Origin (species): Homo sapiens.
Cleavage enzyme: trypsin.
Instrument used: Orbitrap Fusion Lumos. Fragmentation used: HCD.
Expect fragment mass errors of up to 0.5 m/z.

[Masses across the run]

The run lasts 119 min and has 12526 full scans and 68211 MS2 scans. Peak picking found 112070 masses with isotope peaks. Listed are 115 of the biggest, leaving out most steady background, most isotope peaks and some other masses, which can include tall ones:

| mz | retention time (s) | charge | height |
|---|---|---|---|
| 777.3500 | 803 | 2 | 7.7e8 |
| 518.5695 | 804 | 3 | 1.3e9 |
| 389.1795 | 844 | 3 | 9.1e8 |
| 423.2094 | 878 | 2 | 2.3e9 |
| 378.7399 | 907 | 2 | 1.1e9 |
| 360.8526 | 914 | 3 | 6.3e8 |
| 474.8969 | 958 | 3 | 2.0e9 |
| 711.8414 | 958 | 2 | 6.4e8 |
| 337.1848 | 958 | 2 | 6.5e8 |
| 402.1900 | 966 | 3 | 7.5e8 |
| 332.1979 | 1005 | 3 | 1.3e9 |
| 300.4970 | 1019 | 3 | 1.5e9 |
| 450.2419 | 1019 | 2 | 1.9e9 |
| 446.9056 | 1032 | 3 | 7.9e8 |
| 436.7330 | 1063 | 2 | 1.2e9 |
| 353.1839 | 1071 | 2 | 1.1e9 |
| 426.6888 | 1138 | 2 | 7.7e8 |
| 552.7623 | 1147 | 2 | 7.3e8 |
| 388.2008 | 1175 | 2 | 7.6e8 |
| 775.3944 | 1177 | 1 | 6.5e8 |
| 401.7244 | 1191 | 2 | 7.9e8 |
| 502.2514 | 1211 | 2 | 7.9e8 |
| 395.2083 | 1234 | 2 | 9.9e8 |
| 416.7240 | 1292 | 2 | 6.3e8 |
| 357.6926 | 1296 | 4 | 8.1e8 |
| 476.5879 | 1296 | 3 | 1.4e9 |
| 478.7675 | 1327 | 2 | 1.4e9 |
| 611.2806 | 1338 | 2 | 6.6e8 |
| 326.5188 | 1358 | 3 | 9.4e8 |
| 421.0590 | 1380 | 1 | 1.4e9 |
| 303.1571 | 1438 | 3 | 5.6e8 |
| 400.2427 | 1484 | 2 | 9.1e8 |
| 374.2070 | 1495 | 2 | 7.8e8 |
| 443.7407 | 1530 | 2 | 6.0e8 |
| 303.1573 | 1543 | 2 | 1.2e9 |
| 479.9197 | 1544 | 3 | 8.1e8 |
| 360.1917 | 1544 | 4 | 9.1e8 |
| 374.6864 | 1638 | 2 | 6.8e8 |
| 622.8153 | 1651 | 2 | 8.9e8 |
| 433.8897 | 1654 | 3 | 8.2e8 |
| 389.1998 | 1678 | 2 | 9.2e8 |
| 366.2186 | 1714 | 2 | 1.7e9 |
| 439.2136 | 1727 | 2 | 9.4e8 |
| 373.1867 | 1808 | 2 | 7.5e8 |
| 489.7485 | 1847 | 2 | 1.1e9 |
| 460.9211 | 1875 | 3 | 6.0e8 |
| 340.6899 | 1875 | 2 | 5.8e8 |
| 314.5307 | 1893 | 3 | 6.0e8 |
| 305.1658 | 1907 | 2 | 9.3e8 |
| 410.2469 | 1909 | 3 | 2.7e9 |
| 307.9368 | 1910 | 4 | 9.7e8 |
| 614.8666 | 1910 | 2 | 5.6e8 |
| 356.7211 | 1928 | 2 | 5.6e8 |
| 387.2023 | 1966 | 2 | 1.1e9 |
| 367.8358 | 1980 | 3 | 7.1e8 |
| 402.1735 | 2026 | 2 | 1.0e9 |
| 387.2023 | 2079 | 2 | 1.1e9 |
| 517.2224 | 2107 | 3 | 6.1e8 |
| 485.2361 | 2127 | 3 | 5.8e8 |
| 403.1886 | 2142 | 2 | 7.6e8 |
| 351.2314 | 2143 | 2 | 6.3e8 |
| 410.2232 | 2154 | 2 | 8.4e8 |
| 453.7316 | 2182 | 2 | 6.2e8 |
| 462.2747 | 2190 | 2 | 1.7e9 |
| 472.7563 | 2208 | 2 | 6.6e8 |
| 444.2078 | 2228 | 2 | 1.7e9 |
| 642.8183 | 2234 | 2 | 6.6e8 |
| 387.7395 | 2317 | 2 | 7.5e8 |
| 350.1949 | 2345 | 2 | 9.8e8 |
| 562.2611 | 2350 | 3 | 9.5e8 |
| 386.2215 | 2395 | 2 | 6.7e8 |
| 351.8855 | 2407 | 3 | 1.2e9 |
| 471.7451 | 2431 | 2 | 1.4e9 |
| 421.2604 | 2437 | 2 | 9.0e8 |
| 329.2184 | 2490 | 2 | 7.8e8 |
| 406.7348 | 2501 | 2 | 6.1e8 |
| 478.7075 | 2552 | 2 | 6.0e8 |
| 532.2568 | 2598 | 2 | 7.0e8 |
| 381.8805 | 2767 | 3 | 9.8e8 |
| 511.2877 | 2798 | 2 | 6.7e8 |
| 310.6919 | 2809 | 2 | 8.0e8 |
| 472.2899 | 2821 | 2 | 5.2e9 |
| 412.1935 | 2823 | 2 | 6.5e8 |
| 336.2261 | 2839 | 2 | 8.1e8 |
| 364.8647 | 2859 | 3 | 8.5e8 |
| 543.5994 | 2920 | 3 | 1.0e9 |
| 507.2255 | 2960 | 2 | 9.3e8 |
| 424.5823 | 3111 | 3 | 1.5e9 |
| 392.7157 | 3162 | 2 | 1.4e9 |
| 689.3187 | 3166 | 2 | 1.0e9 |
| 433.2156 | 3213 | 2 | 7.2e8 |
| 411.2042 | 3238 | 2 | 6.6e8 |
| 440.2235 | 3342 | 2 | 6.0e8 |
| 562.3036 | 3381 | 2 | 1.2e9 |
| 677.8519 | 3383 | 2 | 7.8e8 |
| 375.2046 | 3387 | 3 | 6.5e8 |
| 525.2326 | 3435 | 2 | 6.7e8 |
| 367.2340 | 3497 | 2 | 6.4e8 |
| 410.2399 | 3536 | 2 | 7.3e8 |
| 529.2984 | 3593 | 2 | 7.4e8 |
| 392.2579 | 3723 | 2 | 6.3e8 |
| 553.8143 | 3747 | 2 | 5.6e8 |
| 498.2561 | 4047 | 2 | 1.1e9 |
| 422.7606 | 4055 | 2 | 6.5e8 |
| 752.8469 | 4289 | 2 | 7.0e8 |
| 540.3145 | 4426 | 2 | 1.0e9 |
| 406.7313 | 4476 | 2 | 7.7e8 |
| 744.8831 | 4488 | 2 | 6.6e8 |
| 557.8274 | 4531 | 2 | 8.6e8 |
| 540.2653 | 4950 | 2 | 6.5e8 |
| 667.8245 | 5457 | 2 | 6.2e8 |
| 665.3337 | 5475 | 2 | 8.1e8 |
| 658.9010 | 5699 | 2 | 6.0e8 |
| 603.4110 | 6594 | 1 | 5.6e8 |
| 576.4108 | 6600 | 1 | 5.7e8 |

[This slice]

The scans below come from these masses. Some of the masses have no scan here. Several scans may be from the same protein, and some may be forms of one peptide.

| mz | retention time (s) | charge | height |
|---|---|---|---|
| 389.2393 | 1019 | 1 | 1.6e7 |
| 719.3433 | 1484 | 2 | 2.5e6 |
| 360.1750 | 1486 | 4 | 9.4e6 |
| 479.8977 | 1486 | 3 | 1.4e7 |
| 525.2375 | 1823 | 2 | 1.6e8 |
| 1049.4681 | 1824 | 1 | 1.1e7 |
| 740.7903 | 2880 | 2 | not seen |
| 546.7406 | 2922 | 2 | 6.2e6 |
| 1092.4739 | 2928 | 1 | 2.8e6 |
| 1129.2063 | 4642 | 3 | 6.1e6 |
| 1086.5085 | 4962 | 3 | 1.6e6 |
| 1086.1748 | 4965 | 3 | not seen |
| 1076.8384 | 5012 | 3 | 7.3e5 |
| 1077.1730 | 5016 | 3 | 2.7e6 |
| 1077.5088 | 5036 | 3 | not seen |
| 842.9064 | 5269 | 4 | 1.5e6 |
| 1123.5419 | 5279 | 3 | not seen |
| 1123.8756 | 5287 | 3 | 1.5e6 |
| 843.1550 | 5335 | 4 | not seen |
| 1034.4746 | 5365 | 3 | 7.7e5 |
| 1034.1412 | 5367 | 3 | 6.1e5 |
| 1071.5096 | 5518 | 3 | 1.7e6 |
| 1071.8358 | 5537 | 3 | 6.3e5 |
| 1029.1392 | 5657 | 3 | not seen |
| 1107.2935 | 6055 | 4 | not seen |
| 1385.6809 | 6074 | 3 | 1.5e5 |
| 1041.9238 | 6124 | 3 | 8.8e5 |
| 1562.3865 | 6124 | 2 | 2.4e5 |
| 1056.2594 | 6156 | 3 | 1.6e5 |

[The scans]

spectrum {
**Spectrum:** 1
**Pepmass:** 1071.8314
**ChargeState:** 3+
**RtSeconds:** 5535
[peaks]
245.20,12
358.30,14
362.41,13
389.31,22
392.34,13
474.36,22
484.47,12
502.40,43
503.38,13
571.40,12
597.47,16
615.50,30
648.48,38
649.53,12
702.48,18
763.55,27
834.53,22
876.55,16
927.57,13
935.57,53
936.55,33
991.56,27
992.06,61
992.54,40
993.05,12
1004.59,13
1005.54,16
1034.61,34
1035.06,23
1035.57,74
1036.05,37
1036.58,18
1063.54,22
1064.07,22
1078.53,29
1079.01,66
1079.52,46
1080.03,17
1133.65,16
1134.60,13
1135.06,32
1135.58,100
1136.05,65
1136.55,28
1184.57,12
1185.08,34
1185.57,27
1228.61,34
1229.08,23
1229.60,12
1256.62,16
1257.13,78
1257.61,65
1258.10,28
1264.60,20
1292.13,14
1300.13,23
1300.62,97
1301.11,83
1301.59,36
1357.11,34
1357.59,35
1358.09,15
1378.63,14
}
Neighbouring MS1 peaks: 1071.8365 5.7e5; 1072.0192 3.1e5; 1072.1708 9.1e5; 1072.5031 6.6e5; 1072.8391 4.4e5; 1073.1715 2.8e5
Candidate sequences: {"GSDELLSGSVLSSPNSNMSSMVVTAN(deam)GNDSKK": "90%", "GSDELLSGSVLSSPNSNMSSMVVTANGN(deam)DSKK": "5%"}
The fragments leave the site open.
Matched peaks (top candidate):
y3: 362.41
b4: 389.31
a5: 474.36
b5: 502.40
b5 13C: 503.38
b6-H2O: 597.47
b6: 615.50
y6: 648.48
y6 13C: 649.53
b7: 702.48
y7: 763.55
y8: 834.53
b10-H2O: 927.57
y9: 935.57
y9 13C: 936.55
y19++: 991.56
y10: 1034.61
y20++: 1035.06
y21++: 1078.53
y11: 1133.65
y11 13C: 1134.60
y22++: 1135.06
y23++: 1184.57
y25++: 1256.62
y12: 1264.60
y26++: 1300.13
y27++: 1357.11

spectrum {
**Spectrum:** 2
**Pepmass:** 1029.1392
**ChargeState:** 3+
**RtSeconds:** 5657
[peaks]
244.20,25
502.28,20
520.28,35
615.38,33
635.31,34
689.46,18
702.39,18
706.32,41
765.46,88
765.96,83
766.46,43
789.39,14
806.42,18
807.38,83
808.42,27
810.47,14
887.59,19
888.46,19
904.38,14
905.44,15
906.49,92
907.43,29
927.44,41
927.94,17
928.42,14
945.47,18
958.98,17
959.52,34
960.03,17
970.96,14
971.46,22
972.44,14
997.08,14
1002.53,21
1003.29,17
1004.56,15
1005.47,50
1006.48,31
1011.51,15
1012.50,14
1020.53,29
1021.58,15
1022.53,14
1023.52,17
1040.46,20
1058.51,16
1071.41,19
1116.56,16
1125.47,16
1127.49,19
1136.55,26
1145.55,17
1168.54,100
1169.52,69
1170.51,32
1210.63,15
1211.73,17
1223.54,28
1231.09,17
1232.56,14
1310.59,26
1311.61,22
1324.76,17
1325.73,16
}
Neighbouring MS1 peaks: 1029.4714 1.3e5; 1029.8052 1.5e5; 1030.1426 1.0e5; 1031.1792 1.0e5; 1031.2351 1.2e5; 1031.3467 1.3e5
Against scan 1, this peptide measures about 128.08 Da lighter. The peaks in common include that scan's b5, b6 and b7. Shifted by that mass: scan 1's y6 to 520.28 (y5 here), y7 to 635.31 (y6 here), y8 to 706.32 (y7 here), y9 to 807.38 (y8 here), y10 to 906.49 (y9 here).
Candidate sequences: {"GSDELLSGSVLSSPNSNMSSMVVTAN(deam)GNDSK": "95%"}
Matched peaks:
b5: 502.28
y5: 520.28
b6: 615.38
y6: 635.31
b7: 702.39
y7: 706.32
b16++: 765.96
y8-H2O: 789.39
y8: 807.38
y8 13C: 808.42
b18++ or y9-H2O: 888.46
y9: 906.49
y9 13C: 907.43
y18++: 927.44
b10: 945.47
y19++: 970.96
y10: 1005.47
y10 13C: 1006.48
b11: 1058.51
b12-H2O: 1127.49
y11: 1136.55
b12: 1145.55
y12: 1223.54
b13: 1232.56
y13: 1310.59
y13 13C: 1311.61

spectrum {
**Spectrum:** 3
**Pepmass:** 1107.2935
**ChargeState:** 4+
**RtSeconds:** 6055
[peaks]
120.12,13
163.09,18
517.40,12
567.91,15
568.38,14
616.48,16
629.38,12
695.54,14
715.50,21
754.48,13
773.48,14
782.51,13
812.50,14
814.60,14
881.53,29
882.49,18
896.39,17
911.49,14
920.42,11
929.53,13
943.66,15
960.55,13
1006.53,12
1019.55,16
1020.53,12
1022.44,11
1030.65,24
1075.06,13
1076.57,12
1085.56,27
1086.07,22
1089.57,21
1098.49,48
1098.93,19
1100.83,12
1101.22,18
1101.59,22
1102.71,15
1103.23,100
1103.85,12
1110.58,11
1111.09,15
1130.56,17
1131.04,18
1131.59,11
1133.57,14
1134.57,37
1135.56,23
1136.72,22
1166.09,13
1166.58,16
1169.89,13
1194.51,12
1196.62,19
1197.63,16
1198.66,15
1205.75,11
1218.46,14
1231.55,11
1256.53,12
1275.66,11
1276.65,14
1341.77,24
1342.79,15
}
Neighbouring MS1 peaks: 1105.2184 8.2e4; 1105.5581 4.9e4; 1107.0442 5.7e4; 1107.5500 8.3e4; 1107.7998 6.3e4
Candidate sequences: {"(carb)-SSEEGKLFVGGLNFNTDEQALEDHFSSFGPISEVVVVKDR": "35%", "anything else": "65%"}
Matched peaks:
immonium F: 120.12
y4: 517.40
b11++: 567.91
y5: 616.48
y6: 715.50
y7: 814.60
y8: 943.66
y9: 1030.65
b20-H2O++: 1075.06
y29+++: 1098.49
precursor-H2O++++: 1103.23
y20++ or y31-H2O+++: 1130.56
b11: 1134.57
b11 13C: 1135.56
y21++: 1166.58
y33+++: 1218.46

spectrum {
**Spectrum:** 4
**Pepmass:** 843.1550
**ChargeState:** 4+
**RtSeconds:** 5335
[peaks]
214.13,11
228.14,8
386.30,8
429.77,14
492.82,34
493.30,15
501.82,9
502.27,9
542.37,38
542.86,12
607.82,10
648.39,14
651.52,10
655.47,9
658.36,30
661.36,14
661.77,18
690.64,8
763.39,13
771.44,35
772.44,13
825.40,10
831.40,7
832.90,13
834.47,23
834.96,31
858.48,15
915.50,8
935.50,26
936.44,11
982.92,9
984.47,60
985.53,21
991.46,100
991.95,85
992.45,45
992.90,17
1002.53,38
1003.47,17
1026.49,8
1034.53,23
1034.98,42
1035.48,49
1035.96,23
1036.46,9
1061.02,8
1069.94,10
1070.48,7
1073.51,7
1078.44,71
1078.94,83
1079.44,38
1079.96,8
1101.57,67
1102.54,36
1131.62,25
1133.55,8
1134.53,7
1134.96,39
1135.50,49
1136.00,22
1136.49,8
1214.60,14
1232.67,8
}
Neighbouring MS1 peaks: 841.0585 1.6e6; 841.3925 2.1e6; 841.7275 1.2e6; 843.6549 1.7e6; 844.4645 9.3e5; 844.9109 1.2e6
Relative to scan 1, this peptide measures about 156.12 Da heavier. The peaks in common include that scan's y8, y9, y10, y11, y19++, y20++, y21++ and y22++. Moved by the same mass: scan 1's b5 to 658.36 (b6 here), b6 to 771.44 (b7 here), b7 to 858.48 (b8 here).
Candidate sequences: {"RGSDELLSGSVLSSPNSNMSSMVVTAN(deam)GNDSKK": "98%"}
Matched peaks:
b2: 214.13
b7++: 386.30
b8++: 429.77
b10++: 501.82
b12++: 607.82
y6: 648.39
b13++: 651.52
b6: 658.36
y19+++: 661.36
y20+++: 690.64
y7: 763.39
b7: 771.44
b7 13C: 772.44
y8: 834.47
b17-H2O++: 834.96
b8: 858.48
b9: 915.50
y9: 935.50
y9 13C: 936.44
b10-H2O: 984.47
y19++: 991.46
b10: 1002.53
b10 13C: 1003.47
y10: 1034.53
y20++: 1034.98
a11: 1073.51
y21++: 1078.94
b11: 1101.57
b11 13C: 1102.54
y11: 1133.55
y11 13C: 1134.53
y22++: 1135.50
b12: 1214.60

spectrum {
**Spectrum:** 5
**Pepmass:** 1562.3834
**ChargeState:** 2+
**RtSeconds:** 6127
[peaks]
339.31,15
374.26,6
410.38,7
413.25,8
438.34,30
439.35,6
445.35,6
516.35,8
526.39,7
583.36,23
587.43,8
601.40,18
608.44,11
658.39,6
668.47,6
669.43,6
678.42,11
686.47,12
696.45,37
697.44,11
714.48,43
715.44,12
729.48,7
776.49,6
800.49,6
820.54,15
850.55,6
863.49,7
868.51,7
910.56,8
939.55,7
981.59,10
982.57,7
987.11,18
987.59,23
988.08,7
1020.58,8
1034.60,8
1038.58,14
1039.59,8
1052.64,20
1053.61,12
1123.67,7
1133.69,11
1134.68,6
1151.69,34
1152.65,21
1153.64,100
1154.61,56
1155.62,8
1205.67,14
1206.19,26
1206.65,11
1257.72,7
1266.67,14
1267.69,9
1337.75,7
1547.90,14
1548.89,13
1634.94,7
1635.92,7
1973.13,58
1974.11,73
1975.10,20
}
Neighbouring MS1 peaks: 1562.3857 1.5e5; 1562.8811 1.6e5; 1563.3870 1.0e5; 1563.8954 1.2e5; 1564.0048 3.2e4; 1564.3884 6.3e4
Candidate sequences: {"ETSLLGLPVAAVPGALSPLAIPNAAAAAAAAAAGR": "98%"}
Matched peaks:
y4: 374.26
b4-H2O: 413.25
y5: 445.35
b5-H2O: 526.39
b6-H2O: 583.36
y7: 587.43
b6: 601.40
y8: 658.39
a7: 686.47
b7-H2O: 696.45
b7-H2O 13C: 697.44
b7: 714.48
b7 13C: 715.44
y9: 729.48
y10: 800.49
b9: 910.56
b10: 981.59
b10 13C: 982.57
y23++: 987.11
b11-H2O: 1034.60
y13-H2O: 1038.58
b11: 1052.64
b11 13C: 1053.61
a12: 1123.67
b12-H2O: 1133.69
b12: 1151.69
b12 13C: 1152.65
y14: 1153.64
y14 13C: 1154.61
y28++: 1205.67
y15: 1266.67
y15 13C: 1267.69
y16: 1337.75
y18: 1547.90
y18 13C: 1548.89
y19: 1634.94
y19 13C: 1635.92
y23: 1973.13
y23 13C: 1974.11

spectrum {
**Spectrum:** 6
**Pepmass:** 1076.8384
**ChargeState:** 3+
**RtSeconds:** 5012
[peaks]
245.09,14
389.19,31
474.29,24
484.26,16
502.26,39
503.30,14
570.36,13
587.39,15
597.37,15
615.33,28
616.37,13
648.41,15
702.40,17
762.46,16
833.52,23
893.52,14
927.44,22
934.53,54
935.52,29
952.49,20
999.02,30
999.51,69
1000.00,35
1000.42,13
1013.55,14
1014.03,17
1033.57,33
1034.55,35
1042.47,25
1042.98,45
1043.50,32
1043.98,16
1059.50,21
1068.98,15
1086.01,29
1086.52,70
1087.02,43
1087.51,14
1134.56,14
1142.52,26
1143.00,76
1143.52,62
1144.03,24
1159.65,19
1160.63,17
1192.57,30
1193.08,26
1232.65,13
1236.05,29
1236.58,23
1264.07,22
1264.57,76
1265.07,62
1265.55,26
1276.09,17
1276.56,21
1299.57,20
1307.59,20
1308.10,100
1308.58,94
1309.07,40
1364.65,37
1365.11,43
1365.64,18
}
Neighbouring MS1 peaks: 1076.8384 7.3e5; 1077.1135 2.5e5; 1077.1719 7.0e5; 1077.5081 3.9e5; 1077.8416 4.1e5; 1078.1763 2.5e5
Against scan 1, this peptide measures about 15.02 Da heavier. The peaks in common include scan 1's b4, b5, b6, b7 and y6. Shifted by that mass, divided by the ion's charge: that scan's y19++ to 999.02, y20++ to 1042.47, y21++ to 1086.01, y22++ to 1143.00, y25++ to 1264.57.
Candidate sequences: {"GSDELLSGSVLSSPNSNMSSM(ox)VVTANGNDSKK": "65%", "GSDELLSGSVLSSPNSNM(ox)SSMVVTANGNDSKK": "25%"}
The fragments leave the site open.
Matched peaks (top candidate):
b4: 389.19
a5: 474.29
b5-H2O: 484.26
b5: 502.26
b5 13C: 503.30
a6: 587.39
b6-H2O: 597.37
b6: 615.33
b6 13C: 616.37
y6: 648.41
b7: 702.40
y7: 762.46
y8: 833.52
y17++: 893.52
b10-H2O: 927.44
y9: 934.53
y9 13C: 935.52
y19++: 999.02
y10: 1033.57
y20++: 1042.47
y21++: 1086.01
y22++: 1143.00
b13: 1232.65
y24++: 1236.05
y25++: 1264.57
y26++: 1308.10
y27++: 1364.65

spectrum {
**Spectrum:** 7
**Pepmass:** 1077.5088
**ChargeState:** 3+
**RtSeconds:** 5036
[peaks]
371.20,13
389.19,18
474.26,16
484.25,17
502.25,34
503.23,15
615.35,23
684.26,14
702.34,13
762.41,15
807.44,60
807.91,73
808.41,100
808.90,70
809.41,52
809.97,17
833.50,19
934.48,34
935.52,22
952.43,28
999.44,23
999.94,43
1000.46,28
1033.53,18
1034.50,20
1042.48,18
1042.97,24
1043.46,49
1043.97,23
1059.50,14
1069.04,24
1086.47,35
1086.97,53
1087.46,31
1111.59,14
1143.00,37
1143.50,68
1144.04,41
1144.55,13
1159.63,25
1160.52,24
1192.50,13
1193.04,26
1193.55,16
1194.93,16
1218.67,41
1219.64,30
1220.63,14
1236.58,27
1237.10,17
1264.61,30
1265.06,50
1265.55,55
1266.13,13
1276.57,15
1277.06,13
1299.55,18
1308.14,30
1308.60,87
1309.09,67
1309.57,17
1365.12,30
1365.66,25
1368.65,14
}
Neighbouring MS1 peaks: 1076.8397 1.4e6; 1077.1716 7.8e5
Candidate sequences: {"GSDELLSGSVLSSPNSNMSSM(ox)VVTAN(deam)GNDSKK as its M+1 isotope": "35%", "GSDELLSGSVLSSPNSN(deam)MSSM(ox)VVTANGNDSKK as its M+1 isotope": "25%", "GSDELLSGSVLSSPN(deam)SNMSSM(ox)VVTANGNDSKK as its M+1 isotope": "20%", "GSDELLSGSVLSSPNSNMSSM(ox)VVTANGN(deam)DSKK as its M+1 isotope": "5%"}
Matched peaks (top candidate):
b4-H2O: 371.20
b4: 389.19
a5: 474.26
b5-H2O: 484.25
b5: 502.25
b5 13C: 503.23
b6: 615.35
b7-H2O or y13++: 684.26
b7: 702.34
y19++: 999.94
y10: 1034.50
y20++: 1043.46
y21++: 1086.97
y22++: 1143.50
y23++: 1193.04
y25++: 1265.06
y26++: 1308.60
y27++: 1365.12

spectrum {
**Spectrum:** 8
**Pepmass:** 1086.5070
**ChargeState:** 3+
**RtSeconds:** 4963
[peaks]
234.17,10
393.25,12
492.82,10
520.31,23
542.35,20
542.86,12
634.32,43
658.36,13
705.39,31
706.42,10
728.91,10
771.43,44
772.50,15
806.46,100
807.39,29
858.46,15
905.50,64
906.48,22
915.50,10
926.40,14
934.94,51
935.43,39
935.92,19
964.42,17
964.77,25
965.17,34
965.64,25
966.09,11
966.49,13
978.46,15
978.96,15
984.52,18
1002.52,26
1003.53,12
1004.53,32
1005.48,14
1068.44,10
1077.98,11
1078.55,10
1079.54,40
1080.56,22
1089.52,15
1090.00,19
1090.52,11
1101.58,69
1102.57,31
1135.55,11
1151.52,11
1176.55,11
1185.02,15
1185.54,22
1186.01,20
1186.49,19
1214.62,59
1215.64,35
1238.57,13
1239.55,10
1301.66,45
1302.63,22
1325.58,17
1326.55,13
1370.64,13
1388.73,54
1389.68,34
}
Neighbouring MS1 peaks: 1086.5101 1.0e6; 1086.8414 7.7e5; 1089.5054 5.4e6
Candidate sequences: {"RGSDELLSGSVLSSPNSNMSSM(ox)VVTANGNDSK as its M+1 isotope": "98%"}
Matched peaks:
y2: 234.17
y5: 520.31
y6: 634.32
b6: 658.36
y7: 705.39
y7 13C: 706.42
y14++: 728.91
b7: 771.43
b7 13C: 772.50
y8: 806.46
y8 13C: 807.39
b8: 858.46
y9: 905.50
y9 13C: 906.48
b9: 915.50
y18++: 934.94
y19++: 978.46
b10-H2O: 984.52
b10: 1002.52
b10 13C: 1003.53
y10: 1004.53
y10 13C: 1005.48
y21++: 1078.55
b11: 1101.58
b11 13C: 1102.57
y11: 1151.52
b23++: 1176.55
b12: 1214.62
b12 13C: 1215.64
y12: 1238.57
y12 13C: 1239.55
b13: 1301.66
b13 13C: 1302.63
y13: 1325.58
y13 13C: 1326.55
b14-H2O: 1370.64
b14: 1388.73
b14 13C: 1389.68

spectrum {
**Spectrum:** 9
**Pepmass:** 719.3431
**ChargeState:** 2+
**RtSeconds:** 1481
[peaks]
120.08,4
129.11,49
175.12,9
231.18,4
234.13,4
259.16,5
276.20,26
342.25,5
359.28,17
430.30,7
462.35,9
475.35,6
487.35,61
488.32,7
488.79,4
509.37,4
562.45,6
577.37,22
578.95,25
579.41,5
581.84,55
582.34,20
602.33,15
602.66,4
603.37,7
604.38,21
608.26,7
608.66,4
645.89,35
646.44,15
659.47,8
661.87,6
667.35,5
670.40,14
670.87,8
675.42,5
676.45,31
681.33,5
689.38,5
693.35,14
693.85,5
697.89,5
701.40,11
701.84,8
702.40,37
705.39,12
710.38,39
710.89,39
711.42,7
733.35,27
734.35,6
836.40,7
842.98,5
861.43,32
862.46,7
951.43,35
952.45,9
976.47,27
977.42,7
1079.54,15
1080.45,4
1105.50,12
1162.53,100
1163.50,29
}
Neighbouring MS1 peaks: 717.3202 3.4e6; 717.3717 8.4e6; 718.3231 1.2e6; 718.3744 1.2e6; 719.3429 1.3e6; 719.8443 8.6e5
Candidate sequences: {"FKGEDKMDGAPSR": "99%"}
Matched peaks:
y1: 175.12
b2-NH3: 259.16
b2: 276.20
y3-NH3: 342.25
y3: 359.28
y4: 430.30
b4: 462.35
y5: 487.35
y5 13C: 488.32
y9++: 488.79
b5: 577.37
y11++: 581.84
y6: 602.33
y12++: 645.89
b6: 705.39
precursor-H2O++: 710.38
y7: 733.35
y7 13C: 734.35
b7: 836.40
y8: 861.43
y8 13C: 862.46
b8: 951.43
b8 13C: 952.45
y9: 976.47
y9 13C: 977.42
b10: 1079.54
b10 13C: 1080.45
y10: 1105.50
y11: 1162.53
y11 13C: 1163.50

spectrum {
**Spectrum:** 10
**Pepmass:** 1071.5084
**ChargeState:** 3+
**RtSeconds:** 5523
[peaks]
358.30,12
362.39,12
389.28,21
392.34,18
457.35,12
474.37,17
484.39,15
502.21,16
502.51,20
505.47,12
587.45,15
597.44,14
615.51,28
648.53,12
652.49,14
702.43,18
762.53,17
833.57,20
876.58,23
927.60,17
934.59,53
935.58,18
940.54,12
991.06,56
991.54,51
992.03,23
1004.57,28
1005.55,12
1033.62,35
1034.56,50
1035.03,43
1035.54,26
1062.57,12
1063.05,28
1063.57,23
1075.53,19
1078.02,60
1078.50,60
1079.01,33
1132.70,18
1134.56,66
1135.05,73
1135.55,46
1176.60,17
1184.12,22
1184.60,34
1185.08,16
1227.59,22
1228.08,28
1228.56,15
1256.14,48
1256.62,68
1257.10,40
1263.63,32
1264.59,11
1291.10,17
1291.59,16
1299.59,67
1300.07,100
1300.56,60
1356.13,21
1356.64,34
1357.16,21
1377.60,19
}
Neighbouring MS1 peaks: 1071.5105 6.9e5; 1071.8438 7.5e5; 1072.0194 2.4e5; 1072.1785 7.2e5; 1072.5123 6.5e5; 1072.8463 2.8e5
Against scan 1, this peptide measures about 0.97 Da lighter. Recurring here: scan 1's b6, b7, y3, y6, y23++, y25++, y26++ and y27++.
Candidate sequences: {"GSDELLSGSVLSSPNSNMSSMVVTANGNDSKK": "99%"}
Matched peaks:
y3: 362.39
b4: 389.28
b5-H2O: 484.39
b5: 502.21
b6-H2O: 597.44
b6: 615.51
y6: 648.53
b7: 702.43
y7: 762.53
y8: 833.57
b10-H2O: 927.60
y9: 934.59
y9 13C: 935.58
y19++: 991.06
y10: 1033.62
y20++: 1034.56
y21++: 1078.02
y11: 1132.70
y22++: 1134.56
y23++: 1184.12
y24++: 1228.08
y25++: 1256.14
y12: 1263.63
y12 13C: 1264.59
y26++: 1300.07
y27++: 1356.64

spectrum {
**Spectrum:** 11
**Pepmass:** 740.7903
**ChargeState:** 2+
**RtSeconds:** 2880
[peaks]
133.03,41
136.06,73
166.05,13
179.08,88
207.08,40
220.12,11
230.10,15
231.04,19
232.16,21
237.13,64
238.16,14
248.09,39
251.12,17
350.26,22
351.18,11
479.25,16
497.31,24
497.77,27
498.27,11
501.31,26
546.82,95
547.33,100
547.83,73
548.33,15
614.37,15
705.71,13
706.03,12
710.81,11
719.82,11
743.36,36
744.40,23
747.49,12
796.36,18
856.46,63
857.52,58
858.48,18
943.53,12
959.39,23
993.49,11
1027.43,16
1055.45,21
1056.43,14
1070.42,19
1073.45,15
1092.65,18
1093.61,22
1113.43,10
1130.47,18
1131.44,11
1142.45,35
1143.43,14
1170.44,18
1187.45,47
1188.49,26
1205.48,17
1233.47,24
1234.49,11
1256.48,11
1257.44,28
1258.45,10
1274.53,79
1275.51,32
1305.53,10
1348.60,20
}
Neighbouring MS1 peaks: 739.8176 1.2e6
Candidate sequences: {"(carb)-YSGGNYRDNYDN": "90%"}
Matched peaks:
y1: 133.03
immonium Y: 136.06
a1: 179.08
b1: 207.08
y2-H2O: 230.10
y2-NH3: 231.04
y2: 248.09
b3: 351.18
y6: 796.36
y7: 959.39
y8-H2O: 1055.45
b9: 1070.42
y8: 1073.45
y9-NH3: 1113.43
y9: 1130.47
y9 13C: 1131.44
y10-NH3: 1170.44
y10: 1187.45
y10 13C: 1188.49
a10: 1205.48
b10: 1233.47
b10 13C: 1234.49
y11-H2O: 1256.48
y11-NH3: 1257.44
y11-NH3 13C: 1258.45
y11: 1274.53
y11 13C: 1275.51
b11: 1348.60

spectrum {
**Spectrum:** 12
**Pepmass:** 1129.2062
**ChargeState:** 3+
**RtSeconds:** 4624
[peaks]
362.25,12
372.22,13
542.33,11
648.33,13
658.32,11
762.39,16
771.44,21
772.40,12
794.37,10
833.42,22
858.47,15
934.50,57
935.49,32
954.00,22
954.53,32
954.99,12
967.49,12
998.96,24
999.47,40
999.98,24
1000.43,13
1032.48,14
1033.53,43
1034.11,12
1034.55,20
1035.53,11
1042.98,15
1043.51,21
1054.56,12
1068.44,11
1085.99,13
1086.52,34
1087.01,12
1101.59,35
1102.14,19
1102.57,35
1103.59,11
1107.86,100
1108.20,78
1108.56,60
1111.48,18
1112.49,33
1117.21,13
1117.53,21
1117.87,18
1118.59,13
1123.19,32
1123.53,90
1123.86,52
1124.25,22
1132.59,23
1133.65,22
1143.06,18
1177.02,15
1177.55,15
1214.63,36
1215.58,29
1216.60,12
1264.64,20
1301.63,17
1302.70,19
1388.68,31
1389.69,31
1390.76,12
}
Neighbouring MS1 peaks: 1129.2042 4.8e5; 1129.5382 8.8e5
Candidate sequences: {"RGSDELLSGSVLSSPNSN(deam)M(ox)SSMVVTANGNDSKK": "35%", "RGSDELLSGSVLSSPN(deam)SNM(ox)SSMVVTANGNDSKK": "20%", "RGSDELLSGSVLSSPNSNM(ox)SSMVVTANGNDSKK as its M+1 isotope": "5%", "anything else": "40%"}
Matched peaks (top candidate):
y3: 362.25
y6: 648.33
b6: 658.32
y7: 762.39
b7: 771.44
b7 13C: 772.40
y8: 833.42
b8: 858.47
y9: 934.50
y9 13C: 935.49
y19++: 999.47
y10: 1033.53
y20-H2O++: 1034.11
y20++: 1042.98
y21++: 1086.52
b11: 1101.59
precursor-H2O+++: 1123.53
y11: 1132.59
y22++: 1143.06
b23++: 1177.02
b12: 1214.63
b12 13C: 1215.58
y25++: 1264.64
b13: 1301.63
b14: 1388.68
b14 13C: 1389.69

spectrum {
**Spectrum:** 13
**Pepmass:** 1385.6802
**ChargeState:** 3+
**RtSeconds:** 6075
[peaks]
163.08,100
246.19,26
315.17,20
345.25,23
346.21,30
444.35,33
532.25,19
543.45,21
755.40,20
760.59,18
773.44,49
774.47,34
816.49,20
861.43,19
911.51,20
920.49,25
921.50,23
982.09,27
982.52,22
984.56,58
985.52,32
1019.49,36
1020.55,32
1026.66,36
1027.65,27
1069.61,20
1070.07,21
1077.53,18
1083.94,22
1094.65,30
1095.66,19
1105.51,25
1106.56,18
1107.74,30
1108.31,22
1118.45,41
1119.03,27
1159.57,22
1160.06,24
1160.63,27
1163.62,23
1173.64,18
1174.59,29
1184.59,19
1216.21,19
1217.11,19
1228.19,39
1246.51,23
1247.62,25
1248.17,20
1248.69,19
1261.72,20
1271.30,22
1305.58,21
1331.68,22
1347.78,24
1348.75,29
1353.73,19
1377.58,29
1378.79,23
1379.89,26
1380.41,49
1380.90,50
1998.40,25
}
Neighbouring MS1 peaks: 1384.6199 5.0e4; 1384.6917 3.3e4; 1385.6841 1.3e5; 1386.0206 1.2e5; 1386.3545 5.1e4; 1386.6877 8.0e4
Candidate sequences: unidentified

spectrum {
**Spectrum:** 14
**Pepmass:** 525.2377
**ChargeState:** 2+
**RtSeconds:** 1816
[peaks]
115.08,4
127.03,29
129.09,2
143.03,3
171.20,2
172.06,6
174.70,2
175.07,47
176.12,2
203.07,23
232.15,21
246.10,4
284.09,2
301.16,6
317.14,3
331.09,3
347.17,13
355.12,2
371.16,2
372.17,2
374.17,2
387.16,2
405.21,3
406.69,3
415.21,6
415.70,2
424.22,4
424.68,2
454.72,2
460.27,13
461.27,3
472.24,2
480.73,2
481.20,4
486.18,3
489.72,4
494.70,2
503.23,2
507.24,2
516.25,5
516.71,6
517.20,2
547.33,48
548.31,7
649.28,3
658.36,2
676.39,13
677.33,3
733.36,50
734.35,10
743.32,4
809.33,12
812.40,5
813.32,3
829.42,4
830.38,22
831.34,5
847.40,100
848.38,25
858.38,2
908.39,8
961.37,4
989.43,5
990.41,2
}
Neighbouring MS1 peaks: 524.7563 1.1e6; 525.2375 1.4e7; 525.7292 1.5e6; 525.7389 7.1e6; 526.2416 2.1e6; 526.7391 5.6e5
Candidate sequences: {"AMNGESLDGR": "99%"}
Matched peaks:
a2 or y1: 175.07
b2: 203.07
y2: 232.15
b3: 317.14
y3: 347.17
b4: 374.17
y8++: 424.22
y4: 460.27
y4 13C: 461.27
b5-NH3: 486.18
y9++: 489.72
b5: 503.23
precursor-H2O++: 516.25
y5: 547.33
y5 13C: 548.31
y6-H2O: 658.36
y6: 676.39
y6 13C: 677.33
y7: 733.36
y7 13C: 734.35
y8-H2O: 829.42
y8-NH3: 830.38
y8-NH3 13C: 831.34
y8: 847.40
y8 13C: 848.38
b9-NH3: 858.38
y9-NH3: 961.37

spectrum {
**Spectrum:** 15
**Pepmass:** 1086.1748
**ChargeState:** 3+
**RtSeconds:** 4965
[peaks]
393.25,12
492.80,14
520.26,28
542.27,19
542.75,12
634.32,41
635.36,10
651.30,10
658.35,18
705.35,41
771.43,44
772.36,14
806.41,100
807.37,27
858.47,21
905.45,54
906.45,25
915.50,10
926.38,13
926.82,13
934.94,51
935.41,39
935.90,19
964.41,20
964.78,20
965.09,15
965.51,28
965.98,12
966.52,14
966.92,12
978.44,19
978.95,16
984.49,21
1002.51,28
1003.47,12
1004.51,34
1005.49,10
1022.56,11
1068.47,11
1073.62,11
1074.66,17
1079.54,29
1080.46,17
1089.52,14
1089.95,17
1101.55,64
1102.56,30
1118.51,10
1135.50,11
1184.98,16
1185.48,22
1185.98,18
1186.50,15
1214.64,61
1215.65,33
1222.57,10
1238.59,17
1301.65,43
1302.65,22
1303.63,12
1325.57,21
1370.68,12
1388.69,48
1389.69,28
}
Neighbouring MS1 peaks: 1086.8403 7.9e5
Relative to scan 4, this peptide measures about 113.09 Da lighter. The peaks in common include scan 4's b6, b7, b8, b9, b10, b11, b12 and b13++. Moved by the same mass, divided by the ion's charge: that scan's y19++ to 934.94 (y18++ here), y20++ to 978.44 (y19++ here).
Candidate sequences: {"RGSDELLSGSVLSSPNSNMSSM(ox)VVTANGNDSK": "75%", "RGSDELLSGSVLSSPNSNM(ox)SSMVVTANGNDSK": "25%"}
The fragments leave the site open.
Matched peaks (top candidate):
y5: 520.26
y6: 634.32
y6 13C: 635.36
b13++: 651.30
b6: 658.35
y7: 705.35
b7: 771.43
b7 13C: 772.36
y8: 806.41
y8 13C: 807.37
b8: 858.47
y9: 905.45
y9 13C: 906.45
b9: 915.50
y18++: 934.94
y19++: 978.44
b10-H2O: 984.49
b10: 1002.51
b10 13C: 1003.47
y10: 1004.51
y10 13C: 1005.49
a11: 1073.62
b11: 1101.55
b11 13C: 1102.56
b12: 1214.64
b12 13C: 1215.65
y12: 1238.59
b13: 1301.65
b13 13C: 1302.65
y13: 1325.57
b14-H2O: 1370.68
b14: 1388.69
b14 13C: 1389.69

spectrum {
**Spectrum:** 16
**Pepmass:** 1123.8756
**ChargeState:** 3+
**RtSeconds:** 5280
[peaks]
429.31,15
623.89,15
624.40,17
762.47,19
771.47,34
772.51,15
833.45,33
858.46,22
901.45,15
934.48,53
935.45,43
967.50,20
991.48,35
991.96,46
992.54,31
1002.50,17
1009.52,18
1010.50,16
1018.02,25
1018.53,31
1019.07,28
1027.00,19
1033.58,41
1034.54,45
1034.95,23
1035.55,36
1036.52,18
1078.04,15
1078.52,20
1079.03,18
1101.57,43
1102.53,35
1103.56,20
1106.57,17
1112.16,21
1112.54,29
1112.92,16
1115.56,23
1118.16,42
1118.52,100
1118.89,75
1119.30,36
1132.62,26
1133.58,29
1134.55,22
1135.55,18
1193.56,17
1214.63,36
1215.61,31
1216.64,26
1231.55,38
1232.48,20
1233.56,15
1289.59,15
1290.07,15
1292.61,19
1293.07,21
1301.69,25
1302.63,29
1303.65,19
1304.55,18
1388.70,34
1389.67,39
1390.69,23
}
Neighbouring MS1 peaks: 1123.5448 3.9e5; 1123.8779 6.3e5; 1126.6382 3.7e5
Candidate sequences: {"RGSDELLSGSVLSSPNSNMSSMVVTANGNDSKK as its M+1 isotope": "80%", "RGSDELLSGSVLSSPNSN(deam)MSSMVVTANGNDSKK": "5%", "anything else": "15%"}
Either deamidation, or the instrument picked a heavier isotope.
Matched peaks (top candidate):
y7: 762.47
b7: 771.47
b7 13C: 772.51
y8: 833.45
b8: 858.46
y9: 934.48
b10: 1002.50
y10: 1033.58
y20++: 1034.54
y21++: 1078.04
b11: 1101.57
b11 13C: 1102.53
y11-NH3: 1115.56
b22++: 1118.89
y11: 1132.62
b12: 1214.63
b12 13C: 1215.61
b13: 1301.69
b14: 1388.70
b28++: 1389.67

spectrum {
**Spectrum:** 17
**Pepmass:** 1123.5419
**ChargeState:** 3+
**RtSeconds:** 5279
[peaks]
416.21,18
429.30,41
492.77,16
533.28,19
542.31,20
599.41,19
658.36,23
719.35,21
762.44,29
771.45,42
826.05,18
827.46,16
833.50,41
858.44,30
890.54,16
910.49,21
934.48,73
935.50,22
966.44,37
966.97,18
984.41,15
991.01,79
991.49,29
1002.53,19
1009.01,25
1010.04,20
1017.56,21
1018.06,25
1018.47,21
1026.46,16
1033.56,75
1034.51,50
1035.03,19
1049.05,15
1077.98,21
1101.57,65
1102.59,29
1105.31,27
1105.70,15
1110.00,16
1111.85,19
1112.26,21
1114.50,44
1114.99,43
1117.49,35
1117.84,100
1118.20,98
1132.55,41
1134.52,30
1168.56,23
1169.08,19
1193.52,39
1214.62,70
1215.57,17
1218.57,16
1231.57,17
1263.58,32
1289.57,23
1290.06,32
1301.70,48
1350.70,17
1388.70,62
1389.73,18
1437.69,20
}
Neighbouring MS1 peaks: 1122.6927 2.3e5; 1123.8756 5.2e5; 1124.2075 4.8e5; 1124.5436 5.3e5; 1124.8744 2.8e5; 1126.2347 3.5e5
Compared with scan 4, this peptide measures about 0.99 Da lighter. Shared peaks include that scan's b6, b7, b8, b10, b11, b12 and y19++.
Candidate sequences: {"RGSDELLSGSVLSSPNSNMSSMVVTANGNDSKK": "99%"}
Matched peaks:
b4: 416.21
b6: 658.36
y14++ or y21+++: 719.35
y7: 762.44
b7: 771.45
y8: 833.50
b8: 858.44
y9: 934.48
y9 13C: 935.50
b19++: 966.44
b10-H2O: 984.41
y19++: 991.01
b10: 1002.53
y10: 1033.56
y21++: 1077.98
b11: 1101.57
b11 13C: 1102.59
b22-H2O++: 1110.00
precursor-H2O+++: 1117.84
y11: 1132.55
y22++: 1134.52
b23++: 1168.56
b12: 1214.62
b12 13C: 1215.57
b24++ or y24-H2O++: 1218.57
y12: 1263.58
b13: 1301.70
y13: 1350.70
b14: 1388.70
y14: 1437.69

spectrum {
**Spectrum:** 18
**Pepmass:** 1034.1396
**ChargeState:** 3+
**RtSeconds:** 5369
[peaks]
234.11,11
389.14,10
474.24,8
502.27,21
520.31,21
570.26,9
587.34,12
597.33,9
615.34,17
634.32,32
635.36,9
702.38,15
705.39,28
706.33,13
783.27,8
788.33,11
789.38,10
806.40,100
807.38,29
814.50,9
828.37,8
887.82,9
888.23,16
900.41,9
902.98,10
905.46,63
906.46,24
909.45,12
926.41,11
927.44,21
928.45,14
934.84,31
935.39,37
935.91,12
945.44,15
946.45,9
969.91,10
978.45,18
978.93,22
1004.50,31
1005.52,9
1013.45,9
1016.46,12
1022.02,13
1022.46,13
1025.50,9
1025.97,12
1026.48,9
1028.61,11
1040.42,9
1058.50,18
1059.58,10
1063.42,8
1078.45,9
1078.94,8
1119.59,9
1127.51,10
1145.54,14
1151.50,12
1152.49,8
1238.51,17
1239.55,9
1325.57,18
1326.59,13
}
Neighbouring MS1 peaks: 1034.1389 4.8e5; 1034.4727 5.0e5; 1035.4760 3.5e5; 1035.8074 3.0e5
Against scan 2, the neutral mass is about 15.00 Da heavier. The peaks in common include scan 2's b5, b6, b7, b10, b11, b12 and y5. Moved by the same mass, divided by the ion's charge: scan 2's y11 to 1151.50, y12 to 1238.51, y13 to 1325.57, y18++ to 935.39, y19++ to 978.45.
Candidate sequences: {"GSDELLSGSVLSSPNSNMSSM(ox)VVTANGNDSK": "99%"}
Matched peaks:
y2: 234.11
b4: 389.14
a5: 474.24
b5: 502.27
y5: 520.31
a6: 587.34
b6-H2O: 597.33
b6: 615.34
y6: 634.32
y6 13C: 635.36
b7: 702.38
y7: 705.39
y7 13C: 706.33
y8: 806.40
y8 13C: 807.38
b9-H2O: 828.37
y9: 905.46
y9 13C: 906.46
b10-H2O: 927.44
b10-H2O 13C: 928.45
y18++: 935.39
b10: 945.44
b10 13C: 946.45
y19++: 978.45
y10: 1004.50
y10 13C: 1005.52
y20++: 1022.02
b11: 1058.50
b11 13C: 1059.58
y21++: 1078.45
b12: 1145.54
y11: 1151.50
y11 13C: 1152.49
y12: 1238.51
y12 13C: 1239.55
y13: 1325.57
y13 13C: 1326.59

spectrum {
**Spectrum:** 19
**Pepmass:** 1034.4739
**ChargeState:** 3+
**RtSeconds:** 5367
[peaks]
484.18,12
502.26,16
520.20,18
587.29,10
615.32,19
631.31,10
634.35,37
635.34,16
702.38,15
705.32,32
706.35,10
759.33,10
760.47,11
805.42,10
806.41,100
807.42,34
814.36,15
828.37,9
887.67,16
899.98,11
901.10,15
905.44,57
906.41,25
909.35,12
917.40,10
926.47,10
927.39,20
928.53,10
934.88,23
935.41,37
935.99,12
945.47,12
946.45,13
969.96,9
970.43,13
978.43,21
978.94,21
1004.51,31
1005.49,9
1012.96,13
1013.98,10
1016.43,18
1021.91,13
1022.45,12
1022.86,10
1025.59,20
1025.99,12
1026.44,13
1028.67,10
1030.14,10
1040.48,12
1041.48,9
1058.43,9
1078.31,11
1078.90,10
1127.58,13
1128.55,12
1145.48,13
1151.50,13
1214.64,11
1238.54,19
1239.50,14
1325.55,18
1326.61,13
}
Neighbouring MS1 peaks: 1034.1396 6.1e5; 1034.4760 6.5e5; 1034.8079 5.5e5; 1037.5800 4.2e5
Candidate sequences: {"GSDELLSGSVLSSPNSNMSSM(ox)VVTANGNDSK as its M+1 isotope": "60%", "GSDELLSGSVLSSPNSN(deam)MSSM(ox)VVTANGNDSK": "20%", "GSDELLSGSVLSSPN(deam)SNMSSM(ox)VVTANGNDSK": "15%"}
Either deamidation, or the instrument picked a heavier isotope.
Matched peaks (top candidate):
b5-H2O: 484.18
b5: 502.26
y5: 520.20
a6: 587.29
b6: 615.32
y6: 634.35
y6 13C: 635.34
b7: 702.38
y7: 705.32
y7 13C: 706.35
b8: 759.33
y8: 806.41
y8 13C: 807.42
b9-H2O: 828.37
y9: 905.44
y9 13C: 906.41
y18++: 934.88
b10: 945.47
y19++: 978.43
y10: 1004.51
y10 13C: 1005.49
y20++: 1021.91
b12-H2O: 1127.58
b12-H2O 13C: 1128.55
b12: 1145.48
y11: 1151.50
b13-H2O: 1214.64
y12: 1238.54
y12 13C: 1239.50
y13: 1325.55
y13 13C: 1326.61

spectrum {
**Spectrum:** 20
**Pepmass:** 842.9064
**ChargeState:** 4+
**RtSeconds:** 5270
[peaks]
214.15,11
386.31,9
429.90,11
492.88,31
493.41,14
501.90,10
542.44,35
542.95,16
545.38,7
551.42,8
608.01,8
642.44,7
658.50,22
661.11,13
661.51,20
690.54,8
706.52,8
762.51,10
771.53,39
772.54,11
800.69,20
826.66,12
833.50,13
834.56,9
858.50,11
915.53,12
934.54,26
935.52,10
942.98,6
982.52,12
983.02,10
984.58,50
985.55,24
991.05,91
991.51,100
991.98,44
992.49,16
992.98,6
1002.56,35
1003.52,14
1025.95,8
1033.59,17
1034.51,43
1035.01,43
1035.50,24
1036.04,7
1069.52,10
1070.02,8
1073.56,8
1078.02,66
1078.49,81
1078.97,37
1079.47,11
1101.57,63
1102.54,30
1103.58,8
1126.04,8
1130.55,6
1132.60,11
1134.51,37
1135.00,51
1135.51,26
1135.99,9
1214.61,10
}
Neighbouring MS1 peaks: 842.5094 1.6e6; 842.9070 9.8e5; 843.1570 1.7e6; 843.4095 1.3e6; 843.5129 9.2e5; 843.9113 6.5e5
The same neutral mass as scan 17, at another charge and at about the same time. Shared peaks include that scan's b12, y7, y8, y9, y10, y11, y19++ and y22++.
Candidate sequences: {"RGSDELLSGSVLSSPNSNMSSMVVTANGNDSKK": "99%"}
Matched peaks:
b2: 214.15
b7++: 386.31
b8++: 429.90
b10++: 501.90
b5: 545.38
b11++: 551.42
b12++: 608.01
b13-H2O++: 642.44
b6: 658.50
y19+++: 661.11
y7: 762.51
b7: 771.53
b7 13C: 772.54
b16++: 800.69
y8: 833.50
y8 13C: 834.56
b8: 858.50
b9: 915.53
y9: 934.54
y9 13C: 935.52
b10-H2O: 984.58
y19++: 991.05
b10: 1002.56
b10 13C: 1003.52
y10: 1033.59
y20++: 1034.51
a11: 1073.56
y21++: 1078.49
b11: 1101.57
b11 13C: 1102.54
y11: 1132.60
y22++: 1135.00
b12: 1214.61

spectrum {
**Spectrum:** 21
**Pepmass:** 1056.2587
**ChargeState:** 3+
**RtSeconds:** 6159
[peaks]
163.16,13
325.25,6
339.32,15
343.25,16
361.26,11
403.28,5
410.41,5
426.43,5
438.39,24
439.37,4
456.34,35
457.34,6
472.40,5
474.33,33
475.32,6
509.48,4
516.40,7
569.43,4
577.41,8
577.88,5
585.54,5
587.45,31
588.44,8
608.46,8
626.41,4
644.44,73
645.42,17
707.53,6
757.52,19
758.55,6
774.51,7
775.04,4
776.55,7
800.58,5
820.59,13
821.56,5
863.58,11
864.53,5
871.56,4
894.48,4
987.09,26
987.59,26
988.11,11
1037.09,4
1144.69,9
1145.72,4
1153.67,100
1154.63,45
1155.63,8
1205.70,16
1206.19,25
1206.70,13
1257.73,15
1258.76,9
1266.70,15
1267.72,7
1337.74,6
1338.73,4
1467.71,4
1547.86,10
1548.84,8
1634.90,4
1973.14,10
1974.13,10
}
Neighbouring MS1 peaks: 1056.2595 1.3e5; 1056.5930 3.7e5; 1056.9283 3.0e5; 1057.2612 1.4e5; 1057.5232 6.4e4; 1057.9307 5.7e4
Candidate sequences: {"(carb)-ETSLLGLPVAAVPGALSPLAIPNAAAAAAAAAAGR": "40%", "anything else": "60%"}
Matched peaks:
b3-H2O: 343.25
b3: 361.26
b4-H2O: 456.34
b4-H2O 13C: 457.34
b4: 474.33
b4 13C: 475.32
y6: 516.40
y14++: 577.41
y7 or b5: 587.45
b6-H2O: 626.41
b6: 644.44
b6 13C: 645.42
b7: 757.52
b7 13C: 758.55
y18++: 774.51
y10: 800.58
y11: 871.56
y23++: 987.09
y14: 1153.67
y14 13C: 1154.63
y28++: 1205.70
y15: 1266.70
y15 13C: 1267.72
y16: 1337.74
y16 13C: 1338.73
y18: 1547.86
y18 13C: 1548.84
y19: 1634.90
y23: 1973.14
y23 13C: 1974.13

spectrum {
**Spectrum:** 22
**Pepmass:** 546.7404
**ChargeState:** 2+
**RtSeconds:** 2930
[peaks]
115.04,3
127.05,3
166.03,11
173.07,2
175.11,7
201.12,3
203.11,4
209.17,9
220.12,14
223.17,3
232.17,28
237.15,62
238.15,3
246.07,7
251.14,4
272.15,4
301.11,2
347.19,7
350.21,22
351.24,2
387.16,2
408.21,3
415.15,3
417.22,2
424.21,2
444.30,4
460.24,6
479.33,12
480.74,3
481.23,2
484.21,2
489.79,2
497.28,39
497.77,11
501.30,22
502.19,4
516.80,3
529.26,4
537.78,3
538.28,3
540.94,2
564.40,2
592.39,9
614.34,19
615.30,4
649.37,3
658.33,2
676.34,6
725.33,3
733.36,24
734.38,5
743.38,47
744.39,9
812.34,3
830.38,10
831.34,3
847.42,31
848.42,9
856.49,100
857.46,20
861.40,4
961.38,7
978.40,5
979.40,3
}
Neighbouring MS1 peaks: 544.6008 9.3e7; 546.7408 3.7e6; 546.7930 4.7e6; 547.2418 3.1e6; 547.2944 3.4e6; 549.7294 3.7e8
Relative to scan 14, this peptide measures about 43.01 Da heavier. The peaks in common include scan 14's y2, y3, y4, y6, y7, y8 and y8++. Shifted by that mass: scan 14's b2 to 246.07, b4 to 417.22.
Candidate sequences: {"(carb)-AMNGESLDGR": "90%"}
Matched peaks:
b1: 115.04
y1: 175.11
y2: 232.17
b2: 246.07
y3: 347.19
b4: 417.22
y8++: 424.21
y4: 460.24
precursor-H2O++: 537.78
y6-H2O: 658.33
y6: 676.34
y7: 733.36
y7 13C: 734.38
y8-NH3: 830.38
y8-NH3 13C: 831.34
y8: 847.42
y8 13C: 848.42
b8: 861.40
y9-NH3: 961.38
y9: 978.40
y9 13C: 979.40

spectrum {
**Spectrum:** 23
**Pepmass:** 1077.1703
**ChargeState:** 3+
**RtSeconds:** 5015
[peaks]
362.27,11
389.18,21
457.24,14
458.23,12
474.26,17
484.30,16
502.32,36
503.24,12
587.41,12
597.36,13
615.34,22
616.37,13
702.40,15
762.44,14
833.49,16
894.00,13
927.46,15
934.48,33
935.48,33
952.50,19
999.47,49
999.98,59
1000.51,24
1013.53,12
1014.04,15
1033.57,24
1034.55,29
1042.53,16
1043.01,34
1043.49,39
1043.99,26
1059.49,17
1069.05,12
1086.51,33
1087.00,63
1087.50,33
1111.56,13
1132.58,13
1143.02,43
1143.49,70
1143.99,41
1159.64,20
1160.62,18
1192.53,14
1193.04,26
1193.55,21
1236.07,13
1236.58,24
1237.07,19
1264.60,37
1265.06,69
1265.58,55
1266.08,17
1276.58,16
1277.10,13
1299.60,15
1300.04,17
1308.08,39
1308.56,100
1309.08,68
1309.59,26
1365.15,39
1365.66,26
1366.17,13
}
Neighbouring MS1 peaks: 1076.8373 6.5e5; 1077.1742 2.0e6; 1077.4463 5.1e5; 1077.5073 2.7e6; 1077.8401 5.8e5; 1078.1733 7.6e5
Against scan 1, this peptide measures about 16.02 Da heavier. Recurring here: that scan's b4, b5, b6, b7 and y3. Shifted by that mass, divided by the ion's charge: that scan's y19++ to 999.47, y20++ to 1043.01, y21++ to 1086.51, y22++ to 1143.49, y23++ to 1193.04.
Candidate sequences: {"GSDELLSGSVLSSPNSN(deam)M(ox)SSMVVTANGNDSKK": "50%", "GSDELLSGSVLSSPN(deam)SNM(ox)SSMVVTANGNDSKK": "10%", "GSDELLSGSVLSSPNSNMSSM(ox)VVTAN(deam)GNDSKK": "10%", "anything else": "30%"}
The fragments leave the site open.
Matched peaks (top candidate):
y3: 362.27
b4: 389.18
a5: 474.26
b5-H2O: 484.30
b5: 502.32
b5 13C: 503.24
b6-H2O: 597.36
b6: 615.34
b7: 702.40
y7: 762.44
y8: 833.49
y17++: 894.00
b10-H2O: 927.46
y9: 934.48
y19++: 999.47
y10: 1033.57
y20++: 1043.01
y21++: 1086.51
y11: 1132.58
y22++: 1143.49
y23++: 1193.04
y24++: 1236.07
y25++: 1265.06
y26++: 1308.56

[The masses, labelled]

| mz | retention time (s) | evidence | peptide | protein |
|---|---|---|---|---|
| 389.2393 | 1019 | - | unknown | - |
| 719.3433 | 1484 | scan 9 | FKGEDKMDGAPSR | PTBP2 |
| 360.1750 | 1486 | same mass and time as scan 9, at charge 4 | FKGEDKMDGAPSR | PTBP2 |
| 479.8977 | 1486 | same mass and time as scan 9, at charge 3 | FKGEDKMDGAPSR | PTBP2 |
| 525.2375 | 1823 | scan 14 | AMNGESLDGR | RBM3 |
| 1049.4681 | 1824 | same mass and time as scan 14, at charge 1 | AMNGESLDGR | RBM3 |
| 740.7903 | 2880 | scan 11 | (carb)-YSGGNYRDNYDN | RBM3 |
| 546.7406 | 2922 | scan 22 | (carb)-AMNGESLDGR | RBM3 |
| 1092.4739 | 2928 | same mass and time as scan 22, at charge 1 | (carb)-AMNGESLDGR | RBM3 |
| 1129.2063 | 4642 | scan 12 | RGSDELLSGSVLSSPNSN(deam)M(ox)SSMVVTANGNDSKK (only a guess) | PTBP2, if the peptide is right |
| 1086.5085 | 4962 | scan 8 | RGSDELLSGSVLSSPNSNMSSM(ox)VVTANGNDSK as its M+1 isotope | PTBP2 |
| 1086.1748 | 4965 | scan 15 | RGSDELLSGSVLSSPNSNMSSM(ox)VVTANGNDSK (site uncertain) | PTBP2 |
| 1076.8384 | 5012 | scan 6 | GSDELLSGSVLSSPNSNMSSM(ox)VVTANGNDSKK (site uncertain) | PTBP2 |
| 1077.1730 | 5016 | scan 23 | GSDELLSGSVLSSPNSN(deam)M(ox)SSMVVTANGNDSKK (uncertain) | PTBP2, if the peptide is right |
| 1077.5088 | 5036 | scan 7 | GSDELLSGSVLSSPNSNMSSM(ox)VVTAN(deam)GNDSKK as its M+1 isotope (uncertain) | PTBP2 |
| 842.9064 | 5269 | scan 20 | RGSDELLSGSVLSSPNSNMSSMVVTANGNDSKK | PTBP2 |
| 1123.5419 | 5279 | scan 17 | RGSDELLSGSVLSSPNSNMSSMVVTANGNDSKK | PTBP2 |
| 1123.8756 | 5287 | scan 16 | RGSDELLSGSVLSSPNSNMSSMVVTANGNDSKK as its M+1 isotope (uncertain) | PTBP2 |
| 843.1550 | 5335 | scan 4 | RGSDELLSGSVLSSPNSNMSSMVVTAN(deam)GNDSKK | PTBP2 |
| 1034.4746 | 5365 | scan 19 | GSDELLSGSVLSSPNSNMSSM(ox)VVTANGNDSK as its M+1 isotope (uncertain) | PTBP2 |
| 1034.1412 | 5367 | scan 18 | GSDELLSGSVLSSPNSNMSSM(ox)VVTANGNDSK | PTBP2 |
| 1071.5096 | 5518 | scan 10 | GSDELLSGSVLSSPNSNMSSMVVTANGNDSKK | PTBP2 |
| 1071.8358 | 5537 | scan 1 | GSDELLSGSVLSSPNSNMSSMVVTAN(deam)GNDSKK (site uncertain) | PTBP2 |
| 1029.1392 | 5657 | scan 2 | GSDELLSGSVLSSPNSNMSSMVVTAN(deam)GNDSK | PTBP2 |
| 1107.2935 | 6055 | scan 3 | (carb)-SSEEGKLFVGGLNFNTDEQALEDHFSSFGPISEVVVVKDR (only a guess) | RBM3, if the peptide is right |
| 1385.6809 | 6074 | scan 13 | unknown | - |
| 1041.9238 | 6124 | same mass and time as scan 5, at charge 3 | ETSLLGLPVAAVPGALSPLAIPNAAAAAAAAAAGR | a variant or close relative of PTBP2 |
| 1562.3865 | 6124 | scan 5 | ETSLLGLPVAAVPGALSPLAIPNAAAAAAAAAAGR | a variant or close relative of PTBP2 |
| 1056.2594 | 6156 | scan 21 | (carb)-ETSLLGLPVAAVPGALSPLAIPNAAAAAAAAAAGR (only a guess) | a variant or close relative of PTBP2, if the peptide is right |

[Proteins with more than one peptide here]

- Scans 1, 2, 4, 5, 6, 7, 8, 9, 10, 15, 16, 17, 18, 19 and 20: 6 peptides of Polypyrimidine tract-binding protein 2 (PTBP2, Q9UKA9) or of its close relatives. Scans 12, 21 and 23 may belong here too.
- Scans 11, 14 and 22: 2 peptides of RNA-binding protein 3 (RBM3, P98179). These scans cover residues 66-75 and 146-157 of its 157 residues. Scan 3 may belong here too.